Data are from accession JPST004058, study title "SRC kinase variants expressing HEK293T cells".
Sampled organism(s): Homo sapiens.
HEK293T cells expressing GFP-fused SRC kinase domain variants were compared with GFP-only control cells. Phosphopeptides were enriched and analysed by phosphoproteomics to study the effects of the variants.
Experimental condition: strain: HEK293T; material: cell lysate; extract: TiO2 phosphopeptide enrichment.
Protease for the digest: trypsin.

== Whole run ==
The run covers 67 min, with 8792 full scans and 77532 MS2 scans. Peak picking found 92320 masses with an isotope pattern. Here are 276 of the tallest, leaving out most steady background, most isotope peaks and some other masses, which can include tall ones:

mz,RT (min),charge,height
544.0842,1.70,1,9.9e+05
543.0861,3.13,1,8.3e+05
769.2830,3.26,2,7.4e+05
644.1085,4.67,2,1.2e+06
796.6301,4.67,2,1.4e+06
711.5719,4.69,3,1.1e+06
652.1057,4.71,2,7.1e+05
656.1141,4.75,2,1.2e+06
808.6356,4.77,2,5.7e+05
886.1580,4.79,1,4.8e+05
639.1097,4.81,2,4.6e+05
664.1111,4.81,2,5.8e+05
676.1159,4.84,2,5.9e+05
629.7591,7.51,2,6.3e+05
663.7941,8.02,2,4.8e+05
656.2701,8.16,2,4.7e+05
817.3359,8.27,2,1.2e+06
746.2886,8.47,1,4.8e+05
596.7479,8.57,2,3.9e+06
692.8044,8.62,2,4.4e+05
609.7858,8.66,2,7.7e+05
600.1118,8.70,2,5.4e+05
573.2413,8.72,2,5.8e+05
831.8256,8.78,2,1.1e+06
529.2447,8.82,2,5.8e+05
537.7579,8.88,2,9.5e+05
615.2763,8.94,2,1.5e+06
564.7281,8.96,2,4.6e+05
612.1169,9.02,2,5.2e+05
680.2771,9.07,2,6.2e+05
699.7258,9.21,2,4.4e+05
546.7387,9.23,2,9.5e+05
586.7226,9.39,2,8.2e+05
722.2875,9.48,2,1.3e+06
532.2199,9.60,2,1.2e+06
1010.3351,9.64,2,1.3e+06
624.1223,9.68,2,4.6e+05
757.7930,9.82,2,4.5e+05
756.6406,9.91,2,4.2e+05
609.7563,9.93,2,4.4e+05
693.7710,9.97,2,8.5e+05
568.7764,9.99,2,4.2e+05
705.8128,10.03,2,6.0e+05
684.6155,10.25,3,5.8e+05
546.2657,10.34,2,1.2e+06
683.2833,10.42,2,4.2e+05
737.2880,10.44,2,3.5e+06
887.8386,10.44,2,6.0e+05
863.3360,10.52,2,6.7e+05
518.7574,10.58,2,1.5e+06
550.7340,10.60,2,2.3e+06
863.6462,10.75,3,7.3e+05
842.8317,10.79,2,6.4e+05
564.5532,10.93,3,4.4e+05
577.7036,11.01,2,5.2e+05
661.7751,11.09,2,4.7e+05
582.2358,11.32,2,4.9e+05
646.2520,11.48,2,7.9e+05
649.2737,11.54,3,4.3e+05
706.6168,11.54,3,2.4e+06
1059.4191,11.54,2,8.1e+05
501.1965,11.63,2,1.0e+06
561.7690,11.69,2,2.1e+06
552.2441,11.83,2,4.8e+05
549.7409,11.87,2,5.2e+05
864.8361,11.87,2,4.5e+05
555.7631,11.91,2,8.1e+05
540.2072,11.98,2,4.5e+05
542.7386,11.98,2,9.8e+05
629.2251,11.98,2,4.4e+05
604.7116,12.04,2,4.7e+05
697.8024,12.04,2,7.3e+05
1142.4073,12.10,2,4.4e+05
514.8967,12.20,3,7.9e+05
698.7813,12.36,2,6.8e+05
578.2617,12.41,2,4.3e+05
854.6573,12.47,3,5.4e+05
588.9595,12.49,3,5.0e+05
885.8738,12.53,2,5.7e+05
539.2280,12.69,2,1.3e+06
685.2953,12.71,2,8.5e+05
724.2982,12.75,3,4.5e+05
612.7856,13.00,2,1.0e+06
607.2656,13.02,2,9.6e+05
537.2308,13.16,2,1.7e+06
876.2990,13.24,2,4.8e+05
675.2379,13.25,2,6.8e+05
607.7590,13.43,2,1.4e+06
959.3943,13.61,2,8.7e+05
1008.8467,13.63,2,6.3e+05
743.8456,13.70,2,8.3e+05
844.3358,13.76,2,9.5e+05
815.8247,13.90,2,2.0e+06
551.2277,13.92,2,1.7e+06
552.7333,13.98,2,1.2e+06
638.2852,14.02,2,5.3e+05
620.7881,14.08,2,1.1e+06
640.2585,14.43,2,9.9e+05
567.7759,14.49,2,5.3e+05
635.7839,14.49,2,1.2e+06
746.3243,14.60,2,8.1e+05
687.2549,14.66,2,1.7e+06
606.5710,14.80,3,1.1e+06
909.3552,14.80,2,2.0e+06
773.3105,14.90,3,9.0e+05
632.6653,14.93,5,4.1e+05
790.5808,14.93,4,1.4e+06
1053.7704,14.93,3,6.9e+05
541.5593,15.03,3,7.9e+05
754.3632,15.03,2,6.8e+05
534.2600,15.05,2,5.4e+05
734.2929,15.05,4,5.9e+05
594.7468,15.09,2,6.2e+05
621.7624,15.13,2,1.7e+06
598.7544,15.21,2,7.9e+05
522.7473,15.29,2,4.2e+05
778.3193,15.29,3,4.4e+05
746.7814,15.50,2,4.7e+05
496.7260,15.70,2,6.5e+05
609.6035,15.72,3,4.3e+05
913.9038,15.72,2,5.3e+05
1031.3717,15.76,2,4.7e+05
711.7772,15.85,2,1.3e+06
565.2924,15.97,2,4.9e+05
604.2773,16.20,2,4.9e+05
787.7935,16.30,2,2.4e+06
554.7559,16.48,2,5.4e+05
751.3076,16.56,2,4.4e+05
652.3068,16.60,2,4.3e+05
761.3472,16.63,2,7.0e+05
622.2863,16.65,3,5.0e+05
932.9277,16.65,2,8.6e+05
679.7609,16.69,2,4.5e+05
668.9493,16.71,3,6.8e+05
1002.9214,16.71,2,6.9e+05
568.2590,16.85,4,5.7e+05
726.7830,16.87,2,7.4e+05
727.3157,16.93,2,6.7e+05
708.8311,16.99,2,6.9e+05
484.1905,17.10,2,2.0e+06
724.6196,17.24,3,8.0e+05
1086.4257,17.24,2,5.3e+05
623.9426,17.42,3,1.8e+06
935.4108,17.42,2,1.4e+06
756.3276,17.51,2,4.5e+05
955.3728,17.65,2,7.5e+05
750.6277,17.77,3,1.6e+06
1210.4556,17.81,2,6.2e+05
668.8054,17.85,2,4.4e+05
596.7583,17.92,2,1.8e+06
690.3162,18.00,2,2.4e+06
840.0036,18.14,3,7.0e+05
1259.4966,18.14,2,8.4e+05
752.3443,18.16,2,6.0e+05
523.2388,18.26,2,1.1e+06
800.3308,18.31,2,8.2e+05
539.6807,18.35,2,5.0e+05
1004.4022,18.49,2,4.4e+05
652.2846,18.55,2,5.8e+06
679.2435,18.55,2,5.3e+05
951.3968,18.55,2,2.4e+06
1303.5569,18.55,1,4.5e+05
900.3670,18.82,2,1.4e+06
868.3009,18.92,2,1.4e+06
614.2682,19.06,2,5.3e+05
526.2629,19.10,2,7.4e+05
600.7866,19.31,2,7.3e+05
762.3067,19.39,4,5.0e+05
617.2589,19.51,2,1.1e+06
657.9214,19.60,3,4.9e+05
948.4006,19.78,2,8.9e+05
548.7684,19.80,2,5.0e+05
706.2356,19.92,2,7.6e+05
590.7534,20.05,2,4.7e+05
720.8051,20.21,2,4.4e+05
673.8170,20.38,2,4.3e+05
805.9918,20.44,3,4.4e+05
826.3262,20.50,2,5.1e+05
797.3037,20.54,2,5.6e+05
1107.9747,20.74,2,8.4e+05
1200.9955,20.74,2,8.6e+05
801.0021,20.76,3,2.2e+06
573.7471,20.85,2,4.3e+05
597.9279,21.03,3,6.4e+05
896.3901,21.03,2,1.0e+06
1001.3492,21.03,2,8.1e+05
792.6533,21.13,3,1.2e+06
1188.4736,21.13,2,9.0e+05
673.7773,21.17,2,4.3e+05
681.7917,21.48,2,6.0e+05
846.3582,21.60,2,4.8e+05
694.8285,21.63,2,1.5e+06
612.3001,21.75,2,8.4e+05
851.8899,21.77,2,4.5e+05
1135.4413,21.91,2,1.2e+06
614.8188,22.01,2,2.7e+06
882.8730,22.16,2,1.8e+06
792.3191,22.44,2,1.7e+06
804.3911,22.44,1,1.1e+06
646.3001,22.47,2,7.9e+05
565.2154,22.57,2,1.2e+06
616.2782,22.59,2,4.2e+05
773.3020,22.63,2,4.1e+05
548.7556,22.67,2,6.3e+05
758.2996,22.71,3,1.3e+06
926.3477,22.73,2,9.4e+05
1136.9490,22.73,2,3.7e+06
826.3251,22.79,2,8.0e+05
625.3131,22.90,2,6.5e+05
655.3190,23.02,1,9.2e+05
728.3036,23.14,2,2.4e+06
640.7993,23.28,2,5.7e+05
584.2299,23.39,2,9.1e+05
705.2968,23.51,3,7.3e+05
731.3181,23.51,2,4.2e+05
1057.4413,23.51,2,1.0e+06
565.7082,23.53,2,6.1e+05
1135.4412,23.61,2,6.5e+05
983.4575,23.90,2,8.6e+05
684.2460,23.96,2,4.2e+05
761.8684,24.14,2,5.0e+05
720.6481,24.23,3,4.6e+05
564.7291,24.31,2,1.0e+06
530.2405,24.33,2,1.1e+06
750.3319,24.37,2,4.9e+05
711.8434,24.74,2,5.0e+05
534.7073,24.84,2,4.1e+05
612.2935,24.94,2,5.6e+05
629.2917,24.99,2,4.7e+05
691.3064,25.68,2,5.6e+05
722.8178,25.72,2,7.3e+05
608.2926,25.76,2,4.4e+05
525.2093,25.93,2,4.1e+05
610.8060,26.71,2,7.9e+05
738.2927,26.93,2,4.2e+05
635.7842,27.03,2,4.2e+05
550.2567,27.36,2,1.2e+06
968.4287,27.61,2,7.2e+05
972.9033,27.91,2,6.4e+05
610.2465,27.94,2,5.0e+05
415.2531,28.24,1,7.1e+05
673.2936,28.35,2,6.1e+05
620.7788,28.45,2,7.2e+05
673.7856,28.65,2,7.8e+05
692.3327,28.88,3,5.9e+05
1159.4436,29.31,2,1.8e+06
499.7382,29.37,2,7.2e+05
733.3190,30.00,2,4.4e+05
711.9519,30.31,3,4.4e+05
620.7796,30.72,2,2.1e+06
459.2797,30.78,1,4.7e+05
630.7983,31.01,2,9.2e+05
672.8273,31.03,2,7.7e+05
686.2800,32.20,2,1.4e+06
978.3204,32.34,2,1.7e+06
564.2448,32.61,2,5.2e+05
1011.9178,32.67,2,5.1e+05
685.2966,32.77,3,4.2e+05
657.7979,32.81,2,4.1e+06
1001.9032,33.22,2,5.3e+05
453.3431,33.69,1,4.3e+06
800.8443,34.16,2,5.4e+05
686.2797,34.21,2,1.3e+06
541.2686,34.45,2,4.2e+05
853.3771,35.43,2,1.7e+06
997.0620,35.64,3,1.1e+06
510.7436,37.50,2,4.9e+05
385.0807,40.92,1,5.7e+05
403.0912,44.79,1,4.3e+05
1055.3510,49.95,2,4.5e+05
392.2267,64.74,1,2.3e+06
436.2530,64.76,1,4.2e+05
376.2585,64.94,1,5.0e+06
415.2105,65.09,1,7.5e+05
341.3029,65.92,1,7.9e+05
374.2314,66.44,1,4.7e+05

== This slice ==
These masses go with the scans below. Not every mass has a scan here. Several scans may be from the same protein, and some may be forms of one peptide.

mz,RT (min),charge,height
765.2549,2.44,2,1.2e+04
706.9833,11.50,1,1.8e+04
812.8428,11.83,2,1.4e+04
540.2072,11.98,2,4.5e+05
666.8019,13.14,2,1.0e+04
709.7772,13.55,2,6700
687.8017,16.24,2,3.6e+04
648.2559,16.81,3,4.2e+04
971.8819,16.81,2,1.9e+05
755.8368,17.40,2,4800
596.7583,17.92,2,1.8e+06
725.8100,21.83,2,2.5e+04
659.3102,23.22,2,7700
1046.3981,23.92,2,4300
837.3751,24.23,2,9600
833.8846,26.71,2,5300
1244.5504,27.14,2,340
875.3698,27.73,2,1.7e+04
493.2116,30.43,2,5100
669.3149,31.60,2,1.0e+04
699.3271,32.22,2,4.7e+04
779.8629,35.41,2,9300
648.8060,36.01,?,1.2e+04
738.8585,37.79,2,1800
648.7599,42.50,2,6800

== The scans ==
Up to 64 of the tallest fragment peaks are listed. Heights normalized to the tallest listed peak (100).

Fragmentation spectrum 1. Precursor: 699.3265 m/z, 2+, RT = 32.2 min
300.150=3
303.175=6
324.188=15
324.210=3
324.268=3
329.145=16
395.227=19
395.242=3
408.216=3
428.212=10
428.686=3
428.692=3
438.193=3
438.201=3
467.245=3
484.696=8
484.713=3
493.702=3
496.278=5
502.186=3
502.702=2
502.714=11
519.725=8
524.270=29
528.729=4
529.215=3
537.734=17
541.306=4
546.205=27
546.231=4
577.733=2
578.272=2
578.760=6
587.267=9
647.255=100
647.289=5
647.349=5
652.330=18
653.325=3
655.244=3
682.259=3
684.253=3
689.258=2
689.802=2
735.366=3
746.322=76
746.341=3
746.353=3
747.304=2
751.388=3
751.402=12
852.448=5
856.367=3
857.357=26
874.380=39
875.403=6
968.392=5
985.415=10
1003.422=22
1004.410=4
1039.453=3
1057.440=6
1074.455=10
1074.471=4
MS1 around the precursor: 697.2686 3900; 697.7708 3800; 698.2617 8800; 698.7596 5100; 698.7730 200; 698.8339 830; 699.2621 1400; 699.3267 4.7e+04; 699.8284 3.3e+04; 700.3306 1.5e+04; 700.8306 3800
Rank 1: (pyro)-QLVAEQVTY(ph)QR
P(correct): 99%
Assigned peaks: 303.18 is y2+; 546.21 is y3+; 647.26 is y4+; 746.32 is y5+; 874.38 is y6+; 1003.42 is y7+; 1074.46 is y8+; 537.73 is y8++; 587.27 is y9++; 324.19 is b3+; 395.23 is b4+; 524.27 is b5+; 652.33 is b6+; 751.40 is b7+; 852.45 is b8+; 856.37 is y6-H2O+; 857.36 is y6-NH3+; 428.69 is y6-H2O++; 985.42 is y7-H2O+; 493.70 is y7-NH3++; 1057.44 is y8-NH3+; 528.73 is y8-H2O++; 529.22 is y8-NH3++; 578.27 is y9-H2O++; 578.76 is y9-NH3++; 496.28 is a5+; 329.15 is int(AEQ); 428.21 is int(VAEQ)

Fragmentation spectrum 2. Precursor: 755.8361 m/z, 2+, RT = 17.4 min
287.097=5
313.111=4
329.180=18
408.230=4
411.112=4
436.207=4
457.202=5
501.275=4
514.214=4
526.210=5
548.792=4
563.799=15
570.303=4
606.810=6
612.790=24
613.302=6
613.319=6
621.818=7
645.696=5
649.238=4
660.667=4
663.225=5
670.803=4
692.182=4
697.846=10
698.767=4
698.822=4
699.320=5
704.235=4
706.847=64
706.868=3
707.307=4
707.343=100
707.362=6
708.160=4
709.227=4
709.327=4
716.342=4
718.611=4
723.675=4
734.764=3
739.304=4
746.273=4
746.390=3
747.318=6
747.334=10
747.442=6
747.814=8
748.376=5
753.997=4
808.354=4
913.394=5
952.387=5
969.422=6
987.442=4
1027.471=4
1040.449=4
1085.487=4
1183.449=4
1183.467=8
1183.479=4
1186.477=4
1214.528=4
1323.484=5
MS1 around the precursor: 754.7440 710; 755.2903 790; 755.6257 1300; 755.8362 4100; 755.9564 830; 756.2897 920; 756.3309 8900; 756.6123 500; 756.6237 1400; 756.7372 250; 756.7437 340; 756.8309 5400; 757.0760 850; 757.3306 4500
Rank 1: GNDPLTS(ph)SPGRSSR
P(correct): 20%
Competing matches: GNDPLTSSPGRS(ph)SR (confidence 20%); GNDPLTSSPGRSS(ph)R (confidence 15%); GNDPLTSS(ph)PGRSSR (confidence 5%)
Assigned peaks for the leading candidate: 746.39 is y7+; 913.39 is y8+; 457.20 is y8++; 612.79 is y11++; 287.10 is b3+; 563.80 is y11-H3PO4++; 706.85 is parent-H3PO4++; 747.32 is parent-NH3++; 707.34 is parent-H3PO4++ isotope; 747.81 is parent-NH3++ isotope

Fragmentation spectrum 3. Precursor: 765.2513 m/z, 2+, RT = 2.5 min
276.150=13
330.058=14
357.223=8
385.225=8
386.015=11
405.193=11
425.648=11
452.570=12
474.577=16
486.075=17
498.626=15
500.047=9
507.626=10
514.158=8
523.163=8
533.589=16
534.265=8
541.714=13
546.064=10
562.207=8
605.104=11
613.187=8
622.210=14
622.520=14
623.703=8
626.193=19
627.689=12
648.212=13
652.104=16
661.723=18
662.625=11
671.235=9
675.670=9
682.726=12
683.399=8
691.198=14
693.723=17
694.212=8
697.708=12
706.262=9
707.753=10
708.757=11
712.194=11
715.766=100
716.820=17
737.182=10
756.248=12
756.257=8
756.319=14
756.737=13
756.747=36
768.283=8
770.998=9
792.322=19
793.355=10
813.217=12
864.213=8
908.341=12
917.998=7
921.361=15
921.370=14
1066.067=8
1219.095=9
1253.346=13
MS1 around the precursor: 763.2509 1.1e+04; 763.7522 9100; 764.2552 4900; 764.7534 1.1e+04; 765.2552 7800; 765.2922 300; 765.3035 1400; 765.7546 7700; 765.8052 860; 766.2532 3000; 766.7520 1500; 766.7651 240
Rank 1: unknown

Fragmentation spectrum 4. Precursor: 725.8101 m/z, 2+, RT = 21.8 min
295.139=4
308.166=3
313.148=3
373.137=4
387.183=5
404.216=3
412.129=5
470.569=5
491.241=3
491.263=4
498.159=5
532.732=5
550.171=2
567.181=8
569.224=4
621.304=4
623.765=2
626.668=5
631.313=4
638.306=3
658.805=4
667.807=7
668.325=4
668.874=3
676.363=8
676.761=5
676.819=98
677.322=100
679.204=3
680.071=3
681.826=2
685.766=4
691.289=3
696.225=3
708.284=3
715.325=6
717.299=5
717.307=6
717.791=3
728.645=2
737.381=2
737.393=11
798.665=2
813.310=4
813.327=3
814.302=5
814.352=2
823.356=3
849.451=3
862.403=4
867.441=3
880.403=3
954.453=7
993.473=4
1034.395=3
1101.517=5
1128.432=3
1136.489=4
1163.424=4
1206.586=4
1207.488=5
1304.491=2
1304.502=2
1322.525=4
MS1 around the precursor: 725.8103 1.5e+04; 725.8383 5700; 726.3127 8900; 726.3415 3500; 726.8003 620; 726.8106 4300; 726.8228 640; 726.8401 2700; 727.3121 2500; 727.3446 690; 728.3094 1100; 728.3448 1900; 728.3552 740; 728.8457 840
Rank 1: KDS(ph)SSEVFSDAAK
P(correct): 50%
Competing matches: KDSS(ph)SEVFSDAAK (confidence 35%); KDSSS(ph)EVFSDAAK (confidence 10%)
Assigned peaks for the leading candidate: 404.22 is y4+; 491.24 is y5+; 638.31 is y6+; 737.38 is y7+; 1207.49 is y11+; 1322.53 is y12+; 498.16 is b4+; 813.31 is b7+; 1304.50 is b12+; 387.18 is y4-NH3+; 313.15 is b3-H3PO4+; 567.18 is b5-H2O+; 696.23 is b6-H2O+; 715.33 is b7-H3PO4+; 862.40 is b8-H3PO4+; 532.73 is b10-H3PO4++; 676.82 is parent-H3PO4++; 717.30 is parent-NH3++; 677.32 is parent-H3PO4++ isotope

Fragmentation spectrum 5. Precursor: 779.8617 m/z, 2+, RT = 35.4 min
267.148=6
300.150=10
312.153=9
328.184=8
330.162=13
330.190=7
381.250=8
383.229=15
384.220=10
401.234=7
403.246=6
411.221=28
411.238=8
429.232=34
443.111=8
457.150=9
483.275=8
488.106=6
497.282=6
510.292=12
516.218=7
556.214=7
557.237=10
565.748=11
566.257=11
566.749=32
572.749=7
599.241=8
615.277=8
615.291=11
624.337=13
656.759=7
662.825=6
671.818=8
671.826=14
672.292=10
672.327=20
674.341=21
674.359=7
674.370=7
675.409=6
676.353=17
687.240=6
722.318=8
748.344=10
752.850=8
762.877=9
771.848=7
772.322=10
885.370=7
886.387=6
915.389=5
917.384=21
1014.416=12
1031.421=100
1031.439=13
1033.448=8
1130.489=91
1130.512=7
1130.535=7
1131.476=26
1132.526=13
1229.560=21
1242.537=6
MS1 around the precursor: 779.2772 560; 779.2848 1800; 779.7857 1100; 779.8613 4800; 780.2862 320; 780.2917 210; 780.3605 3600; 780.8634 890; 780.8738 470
Rank 1: ESLVVNY(ph)EDLAAR
P(correct): 99%
Assigned peaks: 674.34 is y6+; 917.38 is y7+; 1031.42 is y8+; 516.22 is y8++; 1130.49 is y9+; 565.75 is y9++; 1229.56 is y10+; 615.28 is y10++; 671.83 is y11++; 330.16 is b3+; 429.23 is b4+; 885.37 is b7+; 1014.42 is b8+; 1242.54 is b10+; 557.24 is y9-NH3++; 662.83 is y11-H2O++; 312.15 is b3-H2O+; 411.22 is b4-H2O+; 510.29 is b5-H2O+; 624.34 is b6-H2O+; 457.15 is int(VNY(ph)); 488.11 is int(Y(ph)ED); 556.21 is int(VVNY(ph)); 672.33 is y11++ isotope

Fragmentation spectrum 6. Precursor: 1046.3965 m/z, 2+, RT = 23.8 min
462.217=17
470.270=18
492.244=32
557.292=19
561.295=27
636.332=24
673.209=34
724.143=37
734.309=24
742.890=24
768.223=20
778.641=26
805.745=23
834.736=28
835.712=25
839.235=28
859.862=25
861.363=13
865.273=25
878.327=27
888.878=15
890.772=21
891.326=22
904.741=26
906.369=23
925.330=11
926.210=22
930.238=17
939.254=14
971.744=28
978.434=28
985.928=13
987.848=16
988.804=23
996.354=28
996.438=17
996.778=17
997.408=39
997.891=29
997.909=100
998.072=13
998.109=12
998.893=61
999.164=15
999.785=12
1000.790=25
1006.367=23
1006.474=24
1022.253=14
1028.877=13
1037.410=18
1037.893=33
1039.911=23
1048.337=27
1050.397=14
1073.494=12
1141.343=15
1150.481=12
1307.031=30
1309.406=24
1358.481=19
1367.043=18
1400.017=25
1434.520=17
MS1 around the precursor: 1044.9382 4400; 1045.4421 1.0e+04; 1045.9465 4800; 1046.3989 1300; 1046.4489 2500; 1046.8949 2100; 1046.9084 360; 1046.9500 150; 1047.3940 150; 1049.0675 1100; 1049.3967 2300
Rank 1: RENGEGGSC(cam)S(ph)PFPS(ph)PEPK
P(correct): 50%
Competing matches: RENGEGGS(ph)C(cam)SPFPS(ph)PEPK (confidence 5%)
Assigned peaks for the leading candidate: 470.27 is y4+; 734.31 is y6+; 978.43 is y8+; 1358.48 is b12+; 636.33 is y6-H3PO4+; 997.41 is parent-H3PO4++; 1037.41 is parent-H2O++; 1037.89 is parent-NH3++

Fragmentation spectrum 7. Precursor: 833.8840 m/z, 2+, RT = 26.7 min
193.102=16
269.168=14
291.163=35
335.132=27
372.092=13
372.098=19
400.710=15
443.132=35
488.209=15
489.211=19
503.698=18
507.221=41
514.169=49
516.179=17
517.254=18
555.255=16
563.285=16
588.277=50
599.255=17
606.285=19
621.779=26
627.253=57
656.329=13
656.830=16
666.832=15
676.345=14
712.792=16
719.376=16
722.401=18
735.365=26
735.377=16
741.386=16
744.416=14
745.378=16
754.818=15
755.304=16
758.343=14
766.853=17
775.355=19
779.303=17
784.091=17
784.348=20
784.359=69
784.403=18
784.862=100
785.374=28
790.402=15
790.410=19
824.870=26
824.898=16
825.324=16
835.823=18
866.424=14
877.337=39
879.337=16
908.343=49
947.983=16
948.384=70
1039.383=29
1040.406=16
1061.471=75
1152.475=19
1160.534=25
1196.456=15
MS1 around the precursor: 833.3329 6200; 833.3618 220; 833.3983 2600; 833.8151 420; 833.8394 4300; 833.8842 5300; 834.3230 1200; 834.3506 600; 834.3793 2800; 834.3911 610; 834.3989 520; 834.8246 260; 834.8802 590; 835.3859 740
Rank 1: GYNATVLAY(ph)GQTGSGK
P(correct): 90%
Assigned peaks: 291.16 is y3+; 877.34 is y8+; 948.38 is y9+; 1061.47 is y10+; 1160.53 is y11+; 335.13 is b3+; 507.22 is b5+; 606.29 is b6+; 719.38 is b7+; 790.41 is b8+; 489.21 is b5-H2O+; 588.28 is b6-H2O+; 824.87 is parent-H2O++; 372.10 is int(AY(ph)G)

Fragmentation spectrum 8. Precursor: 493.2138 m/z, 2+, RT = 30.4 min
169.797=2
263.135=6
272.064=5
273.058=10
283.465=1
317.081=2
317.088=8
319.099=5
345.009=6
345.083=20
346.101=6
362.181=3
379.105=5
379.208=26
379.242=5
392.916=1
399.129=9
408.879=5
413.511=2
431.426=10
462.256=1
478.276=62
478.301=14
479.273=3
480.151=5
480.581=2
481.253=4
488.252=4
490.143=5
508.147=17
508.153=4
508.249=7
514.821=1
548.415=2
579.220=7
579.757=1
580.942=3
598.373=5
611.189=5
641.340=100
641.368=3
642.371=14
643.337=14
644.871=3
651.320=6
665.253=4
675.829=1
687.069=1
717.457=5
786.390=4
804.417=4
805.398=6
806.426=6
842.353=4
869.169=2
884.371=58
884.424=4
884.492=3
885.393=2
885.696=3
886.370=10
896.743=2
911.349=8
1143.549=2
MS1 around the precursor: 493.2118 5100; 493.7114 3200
Rank 1: TY(ph)YVFGR
P(correct): 99%
Assigned peaks: 379.21 is y3+; 478.28 is y4+; 641.34 is y5+; 884.37 is y6+; 345.08 is b2+; 508.15 is b3+; 362.18 is y3-NH3+; 317.09 is a2+; 480.15 is a3+

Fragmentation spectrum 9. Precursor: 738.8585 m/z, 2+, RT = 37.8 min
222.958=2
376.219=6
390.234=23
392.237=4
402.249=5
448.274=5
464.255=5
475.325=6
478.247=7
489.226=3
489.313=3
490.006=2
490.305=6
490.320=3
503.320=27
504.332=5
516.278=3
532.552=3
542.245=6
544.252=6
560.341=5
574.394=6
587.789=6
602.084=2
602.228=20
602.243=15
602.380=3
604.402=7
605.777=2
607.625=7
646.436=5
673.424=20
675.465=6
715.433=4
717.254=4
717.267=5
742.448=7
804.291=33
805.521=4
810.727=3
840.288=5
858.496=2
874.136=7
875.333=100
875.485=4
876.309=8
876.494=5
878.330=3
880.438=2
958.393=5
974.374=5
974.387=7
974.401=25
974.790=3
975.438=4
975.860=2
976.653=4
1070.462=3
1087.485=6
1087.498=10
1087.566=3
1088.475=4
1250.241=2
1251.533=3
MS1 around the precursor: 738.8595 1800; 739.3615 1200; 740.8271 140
Rank 1: ILYIVASDPY(ph)SR
P(correct): 99%
Assigned peaks: 602.23 is y4+; 717.25 is y5+; 804.29 is y6+; 875.33 is y7+; 974.40 is y8+; 1087.49 is y9+; 544.25 is y9++; 390.23 is b3+; 503.32 is b4+; 602.38 is b5+; 673.42 is b6+; 875.49 is b8+; 1070.46 is y9-NH3+; 742.45 is b7-H2O+; 475.33 is a4+; 574.39 is a5+; 376.22 is int(YIV)

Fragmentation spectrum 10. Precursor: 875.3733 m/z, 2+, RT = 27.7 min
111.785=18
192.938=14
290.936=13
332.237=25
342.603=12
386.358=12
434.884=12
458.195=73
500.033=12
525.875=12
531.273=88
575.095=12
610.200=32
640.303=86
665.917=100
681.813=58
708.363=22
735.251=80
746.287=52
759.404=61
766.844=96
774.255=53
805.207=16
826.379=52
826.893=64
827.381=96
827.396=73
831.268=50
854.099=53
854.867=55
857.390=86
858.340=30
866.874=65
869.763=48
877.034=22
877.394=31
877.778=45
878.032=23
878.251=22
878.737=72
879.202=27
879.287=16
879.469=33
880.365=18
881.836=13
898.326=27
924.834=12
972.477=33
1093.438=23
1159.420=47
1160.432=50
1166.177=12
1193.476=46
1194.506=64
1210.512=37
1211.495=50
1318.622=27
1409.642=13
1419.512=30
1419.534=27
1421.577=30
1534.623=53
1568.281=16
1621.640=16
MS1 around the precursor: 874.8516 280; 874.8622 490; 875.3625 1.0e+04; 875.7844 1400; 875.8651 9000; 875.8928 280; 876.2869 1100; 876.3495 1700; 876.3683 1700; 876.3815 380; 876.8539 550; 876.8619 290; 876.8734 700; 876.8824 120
Rank 1: GRDEVTEEY(ph)MELAK
P(correct): 90%
Assigned peaks: 1193.48 is y9+; 1421.58 is y11+; 458.20 is b4+; 1159.42 is b9+; 1419.51 is b11+; 640.30 is b6-H2O+; 826.38 is parent-H3PO4++; 1160.43 is b9+ isotope

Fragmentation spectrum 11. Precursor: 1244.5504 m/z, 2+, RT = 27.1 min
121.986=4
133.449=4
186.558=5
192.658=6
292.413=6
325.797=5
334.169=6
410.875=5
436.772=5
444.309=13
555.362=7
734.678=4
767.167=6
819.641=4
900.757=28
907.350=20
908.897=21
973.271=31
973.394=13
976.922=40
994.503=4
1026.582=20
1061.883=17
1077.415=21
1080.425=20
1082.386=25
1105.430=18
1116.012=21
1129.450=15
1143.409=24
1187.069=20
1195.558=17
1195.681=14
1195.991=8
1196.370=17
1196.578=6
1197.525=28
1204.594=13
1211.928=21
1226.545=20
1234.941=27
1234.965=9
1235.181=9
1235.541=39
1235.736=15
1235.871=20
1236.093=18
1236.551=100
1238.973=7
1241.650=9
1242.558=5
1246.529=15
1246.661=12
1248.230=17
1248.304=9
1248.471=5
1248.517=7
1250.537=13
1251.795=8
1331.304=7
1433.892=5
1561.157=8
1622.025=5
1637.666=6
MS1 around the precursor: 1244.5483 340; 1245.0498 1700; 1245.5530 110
Rank 1: no reliable match

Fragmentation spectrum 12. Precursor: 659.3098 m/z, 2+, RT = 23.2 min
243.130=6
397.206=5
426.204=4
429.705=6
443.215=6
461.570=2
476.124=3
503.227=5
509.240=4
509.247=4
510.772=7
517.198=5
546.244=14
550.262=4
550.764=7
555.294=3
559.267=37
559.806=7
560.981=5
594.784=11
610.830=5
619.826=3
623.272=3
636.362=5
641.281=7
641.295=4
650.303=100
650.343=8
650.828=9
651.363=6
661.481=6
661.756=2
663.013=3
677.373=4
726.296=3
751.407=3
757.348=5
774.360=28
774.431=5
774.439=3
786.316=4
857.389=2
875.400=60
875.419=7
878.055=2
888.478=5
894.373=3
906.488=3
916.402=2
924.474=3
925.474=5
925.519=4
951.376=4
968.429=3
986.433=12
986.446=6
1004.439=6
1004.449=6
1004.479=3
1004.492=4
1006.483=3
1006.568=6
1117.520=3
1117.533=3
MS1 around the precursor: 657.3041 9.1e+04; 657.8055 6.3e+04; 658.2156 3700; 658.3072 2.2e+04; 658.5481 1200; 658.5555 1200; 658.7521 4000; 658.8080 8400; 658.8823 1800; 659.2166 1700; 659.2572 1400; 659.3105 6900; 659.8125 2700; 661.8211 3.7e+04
Rank 1: EALETDLY(ph)KR
P(correct): 99%
Assigned peaks: 546.24 is y3+; 774.36 is y5+; 875.40 is y6+; 1004.45 is y7+; 1117.53 is y8+; 559.27 is y8++; 594.78 is y9++; 443.22 is b4+; 857.39 is y6-H2O+; 986.43 is y7-H2O+; 550.26 is y8-H2O++; 550.76 is y8-NH3++; 641.28 is b6-H2O+; 650.30 is parent-H2O++

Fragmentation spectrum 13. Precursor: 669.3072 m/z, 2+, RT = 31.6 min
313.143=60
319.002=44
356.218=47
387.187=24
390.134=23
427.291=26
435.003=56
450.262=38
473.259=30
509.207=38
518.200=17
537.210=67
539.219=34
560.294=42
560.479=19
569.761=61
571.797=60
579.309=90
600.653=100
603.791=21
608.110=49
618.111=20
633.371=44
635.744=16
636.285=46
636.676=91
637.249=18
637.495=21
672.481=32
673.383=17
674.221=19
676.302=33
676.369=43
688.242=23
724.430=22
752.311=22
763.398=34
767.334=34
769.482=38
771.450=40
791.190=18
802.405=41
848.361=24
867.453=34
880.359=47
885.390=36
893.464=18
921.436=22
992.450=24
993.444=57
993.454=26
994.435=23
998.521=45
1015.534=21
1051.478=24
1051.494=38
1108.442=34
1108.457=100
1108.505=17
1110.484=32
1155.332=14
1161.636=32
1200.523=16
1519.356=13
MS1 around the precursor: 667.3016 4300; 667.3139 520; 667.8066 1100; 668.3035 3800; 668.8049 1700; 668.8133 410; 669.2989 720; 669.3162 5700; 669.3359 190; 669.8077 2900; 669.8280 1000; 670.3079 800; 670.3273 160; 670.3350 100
Rank 1: TKDIEDVFY(ph)K
P(correct): 90%
Assigned peaks: 537.21 is y3+; 636.29 is y4+; 880.36 is y6+; 993.44 is y7+; 1108.46 is y8+

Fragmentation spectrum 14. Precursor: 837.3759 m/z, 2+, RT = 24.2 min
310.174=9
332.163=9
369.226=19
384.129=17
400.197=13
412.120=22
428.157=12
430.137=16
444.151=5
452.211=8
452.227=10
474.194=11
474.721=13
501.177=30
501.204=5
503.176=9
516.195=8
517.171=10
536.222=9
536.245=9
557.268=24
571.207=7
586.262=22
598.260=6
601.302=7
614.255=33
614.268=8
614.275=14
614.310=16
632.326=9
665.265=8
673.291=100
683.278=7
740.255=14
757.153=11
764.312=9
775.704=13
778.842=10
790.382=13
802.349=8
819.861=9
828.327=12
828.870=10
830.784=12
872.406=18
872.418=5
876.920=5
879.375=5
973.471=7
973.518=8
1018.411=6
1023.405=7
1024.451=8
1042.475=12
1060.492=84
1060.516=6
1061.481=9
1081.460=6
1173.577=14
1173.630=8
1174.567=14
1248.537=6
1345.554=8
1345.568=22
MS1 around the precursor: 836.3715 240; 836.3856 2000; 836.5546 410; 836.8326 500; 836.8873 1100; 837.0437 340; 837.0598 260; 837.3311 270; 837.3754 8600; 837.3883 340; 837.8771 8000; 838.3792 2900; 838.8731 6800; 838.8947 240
Rank 1: Y(ph)SVAISTSEVGTDHK
P(correct): 99%
Assigned peaks: 557.27 is y5+; 872.41 is y8+; 973.47 is y9+; 1060.49 is y10+; 1173.58 is y11+; 430.14 is b3+; 501.18 is b4+; 614.26 is b5+; 802.35 is b7+; 1018.41 is b9+; 764.31 is b14++; 1042.48 is y10-H2O+; 412.12 is b3-H2O+; 683.28 is b6-H2O+; 586.26 is a5+; 828.87 is parent-NH3++

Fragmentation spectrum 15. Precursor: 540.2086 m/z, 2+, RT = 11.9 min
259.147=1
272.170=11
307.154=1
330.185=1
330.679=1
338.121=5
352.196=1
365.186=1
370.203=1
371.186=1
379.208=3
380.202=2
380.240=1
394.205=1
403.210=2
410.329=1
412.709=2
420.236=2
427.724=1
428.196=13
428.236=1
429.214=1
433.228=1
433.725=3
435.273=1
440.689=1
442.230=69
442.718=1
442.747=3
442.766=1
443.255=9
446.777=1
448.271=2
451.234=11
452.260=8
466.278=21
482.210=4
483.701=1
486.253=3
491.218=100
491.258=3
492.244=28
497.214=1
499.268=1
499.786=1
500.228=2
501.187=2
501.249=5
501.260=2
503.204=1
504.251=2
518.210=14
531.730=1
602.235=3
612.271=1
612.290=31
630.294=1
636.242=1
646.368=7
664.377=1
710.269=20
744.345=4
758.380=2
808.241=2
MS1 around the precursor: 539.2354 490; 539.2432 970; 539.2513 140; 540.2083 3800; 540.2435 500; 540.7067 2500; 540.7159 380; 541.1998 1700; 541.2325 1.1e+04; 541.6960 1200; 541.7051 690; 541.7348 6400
Rank 1: GS(ph)PRYS(ph)PR
P(correct): 90%
Assigned peaks: 272.17 is y2+; 602.24 is y4+; 428.20 is y6++; 808.24 is b6+; 504.25 is y4-H3PO4+; 330.68 is y5-H3PO4++; 379.21 is y6-H3PO4++; 380.20 is b4-H3PO4+; 710.27 is b6-H3PO4+; 491.22 is parent-H3PO4++

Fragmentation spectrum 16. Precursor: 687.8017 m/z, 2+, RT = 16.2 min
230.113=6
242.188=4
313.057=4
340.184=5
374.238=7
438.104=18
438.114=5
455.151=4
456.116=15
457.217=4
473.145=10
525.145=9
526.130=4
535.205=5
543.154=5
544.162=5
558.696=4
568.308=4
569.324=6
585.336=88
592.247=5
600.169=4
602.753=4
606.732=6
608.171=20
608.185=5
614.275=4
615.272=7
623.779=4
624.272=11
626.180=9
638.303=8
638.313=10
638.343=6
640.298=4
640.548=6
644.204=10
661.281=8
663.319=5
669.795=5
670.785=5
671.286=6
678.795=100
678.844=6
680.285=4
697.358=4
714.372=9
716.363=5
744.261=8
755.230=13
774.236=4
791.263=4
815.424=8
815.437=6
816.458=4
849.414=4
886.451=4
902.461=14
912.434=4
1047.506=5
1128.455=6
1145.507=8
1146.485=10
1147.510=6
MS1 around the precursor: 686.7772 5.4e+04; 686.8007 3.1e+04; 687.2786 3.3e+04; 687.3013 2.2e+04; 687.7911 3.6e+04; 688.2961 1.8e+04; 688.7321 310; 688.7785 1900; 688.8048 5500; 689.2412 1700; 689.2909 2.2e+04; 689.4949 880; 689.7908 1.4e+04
Rank 1: QTY(ph)STEPNNLK
P(correct): 99%
Assigned peaks: 374.24 is y3+; 585.34 is y5+; 714.37 is y6+; 815.42 is y7+; 902.46 is y8+; 1145.51 is y9+; 623.78 is y10++; 230.11 is b2+; 473.15 is b3+; 242.19 is y2-H2O+; 568.31 is y5-NH3+; 697.36 is y6-NH3+; 1128.46 is y9-NH3+; 456.12 is b3-NH3+; 543.15 is b4-NH3+; 644.20 is b5-NH3+; 678.80 is parent-H2O++

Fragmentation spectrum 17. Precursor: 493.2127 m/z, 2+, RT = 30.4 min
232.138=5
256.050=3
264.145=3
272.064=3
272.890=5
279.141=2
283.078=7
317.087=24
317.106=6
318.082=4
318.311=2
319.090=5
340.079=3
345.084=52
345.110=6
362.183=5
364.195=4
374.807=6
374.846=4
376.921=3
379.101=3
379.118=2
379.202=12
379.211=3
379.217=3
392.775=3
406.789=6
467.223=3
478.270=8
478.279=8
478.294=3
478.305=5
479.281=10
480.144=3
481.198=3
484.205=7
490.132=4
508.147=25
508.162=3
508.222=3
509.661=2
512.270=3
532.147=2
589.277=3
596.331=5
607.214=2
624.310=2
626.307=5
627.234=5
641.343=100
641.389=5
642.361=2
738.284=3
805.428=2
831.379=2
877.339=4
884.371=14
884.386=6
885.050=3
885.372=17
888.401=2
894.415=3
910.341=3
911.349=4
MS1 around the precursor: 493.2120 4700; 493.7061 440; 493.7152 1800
The same precursor as scan 8 and at about the same time. Shared peaks include that scan's b2+, b3+, y3+, y4+, y5+ and y6+.
Rank 1: TY(ph)YVFGR
P(correct): 99%
Assigned peaks: 232.14 is y2+; 379.21 is y3+; 478.28 is y4+; 641.34 is y5+; 884.37 is y6+; 345.08 is b2+; 508.15 is b3+; 607.21 is b4+; 362.18 is y3-NH3+; 624.31 is y5-NH3+; 490.13 is b3-H2O+; 317.09 is a2+; 480.14 is a3+; 484.21 is parent-H2O++

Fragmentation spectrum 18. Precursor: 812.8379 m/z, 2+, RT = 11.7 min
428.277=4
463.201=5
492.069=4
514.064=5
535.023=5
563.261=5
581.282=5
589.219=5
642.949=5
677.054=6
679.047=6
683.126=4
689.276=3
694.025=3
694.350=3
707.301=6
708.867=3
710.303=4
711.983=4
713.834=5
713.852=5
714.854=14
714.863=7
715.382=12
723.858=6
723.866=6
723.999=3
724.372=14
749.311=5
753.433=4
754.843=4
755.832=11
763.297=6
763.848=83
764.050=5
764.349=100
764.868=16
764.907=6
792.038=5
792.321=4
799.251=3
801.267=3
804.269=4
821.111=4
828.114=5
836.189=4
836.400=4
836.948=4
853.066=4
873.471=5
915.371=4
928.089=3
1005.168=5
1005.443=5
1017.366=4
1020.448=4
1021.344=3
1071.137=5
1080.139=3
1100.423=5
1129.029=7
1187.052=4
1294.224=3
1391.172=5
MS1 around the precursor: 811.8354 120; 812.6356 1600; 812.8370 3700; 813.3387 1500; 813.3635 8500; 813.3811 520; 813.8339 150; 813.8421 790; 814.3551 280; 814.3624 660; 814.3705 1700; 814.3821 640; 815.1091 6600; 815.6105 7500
Rank 1: HLDRS(ph)PES(ph)DRPR
P(correct): 90%
Assigned peaks: 428.28 is y3+; 710.30 is y5+; 689.28 is b5+; 915.37 is b7+; 763.85 is parent-H3PO4++; 764.35 is parent-H3PO4++ isotope

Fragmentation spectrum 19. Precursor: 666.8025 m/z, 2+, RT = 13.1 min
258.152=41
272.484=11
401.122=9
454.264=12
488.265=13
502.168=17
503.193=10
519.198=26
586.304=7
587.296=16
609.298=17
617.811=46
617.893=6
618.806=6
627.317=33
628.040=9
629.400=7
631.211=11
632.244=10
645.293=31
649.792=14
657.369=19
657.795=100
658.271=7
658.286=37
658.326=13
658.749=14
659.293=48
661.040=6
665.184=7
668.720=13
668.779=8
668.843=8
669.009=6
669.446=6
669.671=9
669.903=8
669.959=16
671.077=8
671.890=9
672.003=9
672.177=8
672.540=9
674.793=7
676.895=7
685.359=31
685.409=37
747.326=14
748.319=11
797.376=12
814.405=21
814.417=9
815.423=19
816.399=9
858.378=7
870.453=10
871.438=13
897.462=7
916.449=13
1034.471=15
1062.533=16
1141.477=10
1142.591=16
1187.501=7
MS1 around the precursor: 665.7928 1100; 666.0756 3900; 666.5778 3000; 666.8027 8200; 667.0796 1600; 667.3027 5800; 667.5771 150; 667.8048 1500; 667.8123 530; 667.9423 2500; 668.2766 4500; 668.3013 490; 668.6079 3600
Rank 1: RTAQEVETY(ph)R
P(correct): 85%
Assigned peaks: 519.20 is y3+; 258.15 is b2+; 586.30 is b5+; 685.36 is b6+; 814.41 is b7+; 401.12 is y2-NH3+; 502.17 is y3-NH3+; 631.21 is y4-NH3+; 797.38 is b7-NH3+; 1141.48 is b9-NH3+; 657.37 is a6+; 617.81 is parent-H3PO4++; 657.80 is parent-H2O++; 658.29 is parent-NH3++

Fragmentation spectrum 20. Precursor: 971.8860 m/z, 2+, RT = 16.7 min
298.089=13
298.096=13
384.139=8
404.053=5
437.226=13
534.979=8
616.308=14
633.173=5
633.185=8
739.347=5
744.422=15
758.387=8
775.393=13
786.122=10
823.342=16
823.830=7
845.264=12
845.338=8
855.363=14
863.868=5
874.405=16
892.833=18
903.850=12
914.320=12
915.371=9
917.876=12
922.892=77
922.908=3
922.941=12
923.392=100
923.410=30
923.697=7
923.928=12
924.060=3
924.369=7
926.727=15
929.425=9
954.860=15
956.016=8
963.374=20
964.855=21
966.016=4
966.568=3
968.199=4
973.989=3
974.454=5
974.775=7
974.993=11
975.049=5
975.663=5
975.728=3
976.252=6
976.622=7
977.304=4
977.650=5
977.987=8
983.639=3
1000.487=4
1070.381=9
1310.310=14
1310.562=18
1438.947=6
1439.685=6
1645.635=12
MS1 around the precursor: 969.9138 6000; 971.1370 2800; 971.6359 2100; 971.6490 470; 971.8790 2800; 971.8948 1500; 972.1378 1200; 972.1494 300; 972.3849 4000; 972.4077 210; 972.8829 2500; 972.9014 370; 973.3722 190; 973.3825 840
Rank 1: HC(cam)APS(ph)PDRS(ph)PELSSSR
P(correct): 85%
Assigned peaks: 775.39 is y7+; 1310.56 is y11+; 823.34 is y14++; 298.10 is b2+; 633.19 is b5+; 845.26 is b7+; 924.37 is y8-H2O+; 1070.38 is b9-H3PO4+; 922.89 is parent-H3PO4++; 963.37 is parent-NH3++; 923.39 is parent-H3PO4++ isotope

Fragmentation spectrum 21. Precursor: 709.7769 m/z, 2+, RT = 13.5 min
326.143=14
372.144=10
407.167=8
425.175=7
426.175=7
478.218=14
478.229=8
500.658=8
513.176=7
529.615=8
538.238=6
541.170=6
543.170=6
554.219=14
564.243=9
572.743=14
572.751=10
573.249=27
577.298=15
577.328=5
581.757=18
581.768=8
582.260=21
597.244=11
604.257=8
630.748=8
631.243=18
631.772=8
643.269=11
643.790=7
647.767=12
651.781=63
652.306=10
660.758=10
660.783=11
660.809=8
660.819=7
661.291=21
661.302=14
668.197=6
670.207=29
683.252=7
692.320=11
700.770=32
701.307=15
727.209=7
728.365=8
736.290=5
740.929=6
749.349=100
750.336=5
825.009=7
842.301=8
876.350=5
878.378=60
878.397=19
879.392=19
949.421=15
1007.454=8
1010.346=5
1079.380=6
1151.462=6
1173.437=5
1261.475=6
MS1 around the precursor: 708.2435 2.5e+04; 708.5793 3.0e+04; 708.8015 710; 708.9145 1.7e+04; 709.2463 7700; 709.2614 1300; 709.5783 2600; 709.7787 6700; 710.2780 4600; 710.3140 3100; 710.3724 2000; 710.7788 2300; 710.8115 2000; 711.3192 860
Rank 1: SASS(ph)GAEGDVSSER
P(correct): 90%
Competing matches: SAS(ph)SGAEGDVSSER (confidence 5%)
Assigned peaks for the leading candidate: 478.23 is y4+; 577.30 is y5+; 692.32 is y6+; 749.35 is y7+; 878.38 is y8+; 949.42 is y9+; 1173.44 is y11+; 630.75 is y12++; 541.17 is b6+; 670.21 is b7+; 538.24 is y11-H3PO4++; 581.76 is y12-H3PO4++; 1010.35 is b11-H2O+; 513.18 is a6+; 660.78 is parent-H3PO4++; 700.77 is parent-H2O++; 582.26 is y12-H3PO4++ isotope

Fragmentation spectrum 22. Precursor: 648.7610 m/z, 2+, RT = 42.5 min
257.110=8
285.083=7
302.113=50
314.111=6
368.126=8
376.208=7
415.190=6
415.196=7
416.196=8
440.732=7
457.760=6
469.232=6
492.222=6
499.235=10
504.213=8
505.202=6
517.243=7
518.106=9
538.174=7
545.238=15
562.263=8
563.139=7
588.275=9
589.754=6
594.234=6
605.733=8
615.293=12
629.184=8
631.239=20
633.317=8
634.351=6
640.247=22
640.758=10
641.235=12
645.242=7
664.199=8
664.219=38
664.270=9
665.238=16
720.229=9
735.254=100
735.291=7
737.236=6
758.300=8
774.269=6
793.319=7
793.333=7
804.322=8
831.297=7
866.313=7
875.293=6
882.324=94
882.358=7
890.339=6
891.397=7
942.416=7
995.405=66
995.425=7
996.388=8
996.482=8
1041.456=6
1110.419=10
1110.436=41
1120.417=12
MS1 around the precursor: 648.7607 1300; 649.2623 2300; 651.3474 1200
Rank 1: WDLFAC(cam)NY(ph)K
P(correct): 99%
Assigned peaks: 664.22 is y4+; 735.25 is y5+; 368.13 is y5++; 882.32 is y6+; 995.41 is y7+; 1110.44 is y8+; 302.11 is b2+; 415.20 is b3+; 562.26 is b4+; 793.33 is b6+; 615.29 is b5-H2O+; 890.34 is b7-NH3+; 640.25 is parent-NH3++

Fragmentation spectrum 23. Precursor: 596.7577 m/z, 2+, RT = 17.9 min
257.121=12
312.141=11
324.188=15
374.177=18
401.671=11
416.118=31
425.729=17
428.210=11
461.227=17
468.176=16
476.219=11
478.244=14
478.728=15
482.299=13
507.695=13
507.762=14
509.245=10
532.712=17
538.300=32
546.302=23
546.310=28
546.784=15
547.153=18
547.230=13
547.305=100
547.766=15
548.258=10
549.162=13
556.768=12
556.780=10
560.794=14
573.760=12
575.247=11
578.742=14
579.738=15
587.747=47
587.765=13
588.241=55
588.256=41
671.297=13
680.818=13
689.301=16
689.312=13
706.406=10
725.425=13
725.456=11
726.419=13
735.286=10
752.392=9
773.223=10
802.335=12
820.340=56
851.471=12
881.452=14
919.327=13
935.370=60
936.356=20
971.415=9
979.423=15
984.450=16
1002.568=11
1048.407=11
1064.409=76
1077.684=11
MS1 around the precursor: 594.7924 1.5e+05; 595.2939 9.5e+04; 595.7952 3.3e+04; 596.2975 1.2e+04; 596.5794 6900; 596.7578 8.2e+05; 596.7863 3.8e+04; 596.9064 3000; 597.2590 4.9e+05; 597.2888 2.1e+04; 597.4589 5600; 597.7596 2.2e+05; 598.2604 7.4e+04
Rank 1: KEDMTY(ph)AVR
P(correct): 98%
Assigned peaks: 588.26 is y4+; 689.30 is y5+; 820.34 is y6+; 935.37 is y7+; 1064.41 is y8+; 532.71 is y8++; 919.33 is b7+; 671.30 is y5-H2O+; 802.34 is y6-H2O+; 401.67 is y6-H2O++; 547.77 is parent-H3PO4++; 587.75 is parent-H2O++; 588.24 is parent-NH3++

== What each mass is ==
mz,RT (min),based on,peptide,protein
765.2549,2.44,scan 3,unassigned,-
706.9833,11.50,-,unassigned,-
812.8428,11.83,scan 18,HLDRS(ph)PES(ph)DRPR,RBM15
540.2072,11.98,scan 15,GS(ph)PRYS(ph)PR,SRSF1
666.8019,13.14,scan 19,RTAQEVETY(ph)R,DDX5
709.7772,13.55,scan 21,SASS(ph)GAEGDVSSER (site uncertain),DTD1
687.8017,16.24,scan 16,QTY(ph)STEPNNLK,RPL28
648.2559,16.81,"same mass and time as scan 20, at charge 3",HC(cam)APS(ph)PDRS(ph)PELSSSR,RBM15
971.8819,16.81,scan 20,HC(cam)APS(ph)PDRS(ph)PELSSSR,RBM15
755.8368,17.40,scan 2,GNDPLTS(ph)SPGRSSR (only a guess),"MCM2, if the peptide is right"
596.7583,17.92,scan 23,KEDMTY(ph)AVR,SRSF1
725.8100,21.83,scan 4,KDS(ph)SSEVFSDAAK (site uncertain),ARHGAP21
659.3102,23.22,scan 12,EALETDLY(ph)KR,XRCC4
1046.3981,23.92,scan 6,RENGEGGSC(cam)S(ph)PFPS(ph)PEPK (uncertain),"SENP5, if the peptide is right"
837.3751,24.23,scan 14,Y(ph)SVAISTSEVGTDHK,TASOR
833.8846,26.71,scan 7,GYNATVLAY(ph)GQTGSGK,KIF4A (or a close relative)
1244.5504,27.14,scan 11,unassigned,-
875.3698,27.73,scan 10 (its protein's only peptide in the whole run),GRDEVTEEY(ph)MELAK,SETD1B (rests on one peptide)
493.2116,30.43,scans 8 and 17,TY(ph)YVFGR,KIF14
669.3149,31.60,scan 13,TKDIEDVFY(ph)K,SRSF1
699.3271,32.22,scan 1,(pyro)-QLVAEQVTY(ph)QR,MCM2
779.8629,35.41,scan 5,ESLVVNY(ph)EDLAAR,MCM2
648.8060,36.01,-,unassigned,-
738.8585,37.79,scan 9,ILYIVASDPY(ph)SR,HECTD1
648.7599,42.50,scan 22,WDLFAC(cam)NY(ph)K,STAG2

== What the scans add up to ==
- Scans 1 and 5: 2 peptides of DNA replication licensing factor MCM2 (MCM2, P49736). These scans cover residues 228-240 and 838-848 of its 904 residues. Scan 2 may belong here too.
- Scans 13, 15 and 23: 3 peptides of Serine/arginine-rich splicing factor 1 (SRSF1, Q07955). These scans cover residues 29-38, 165-173 and 233-240 of its 248 residues.
- Scans 18 and 20: 2 peptides of RNA-binding protein 15 (RBM15, Q96T37). These scans cover residues 652-663 and 666-681 of its 977 residues.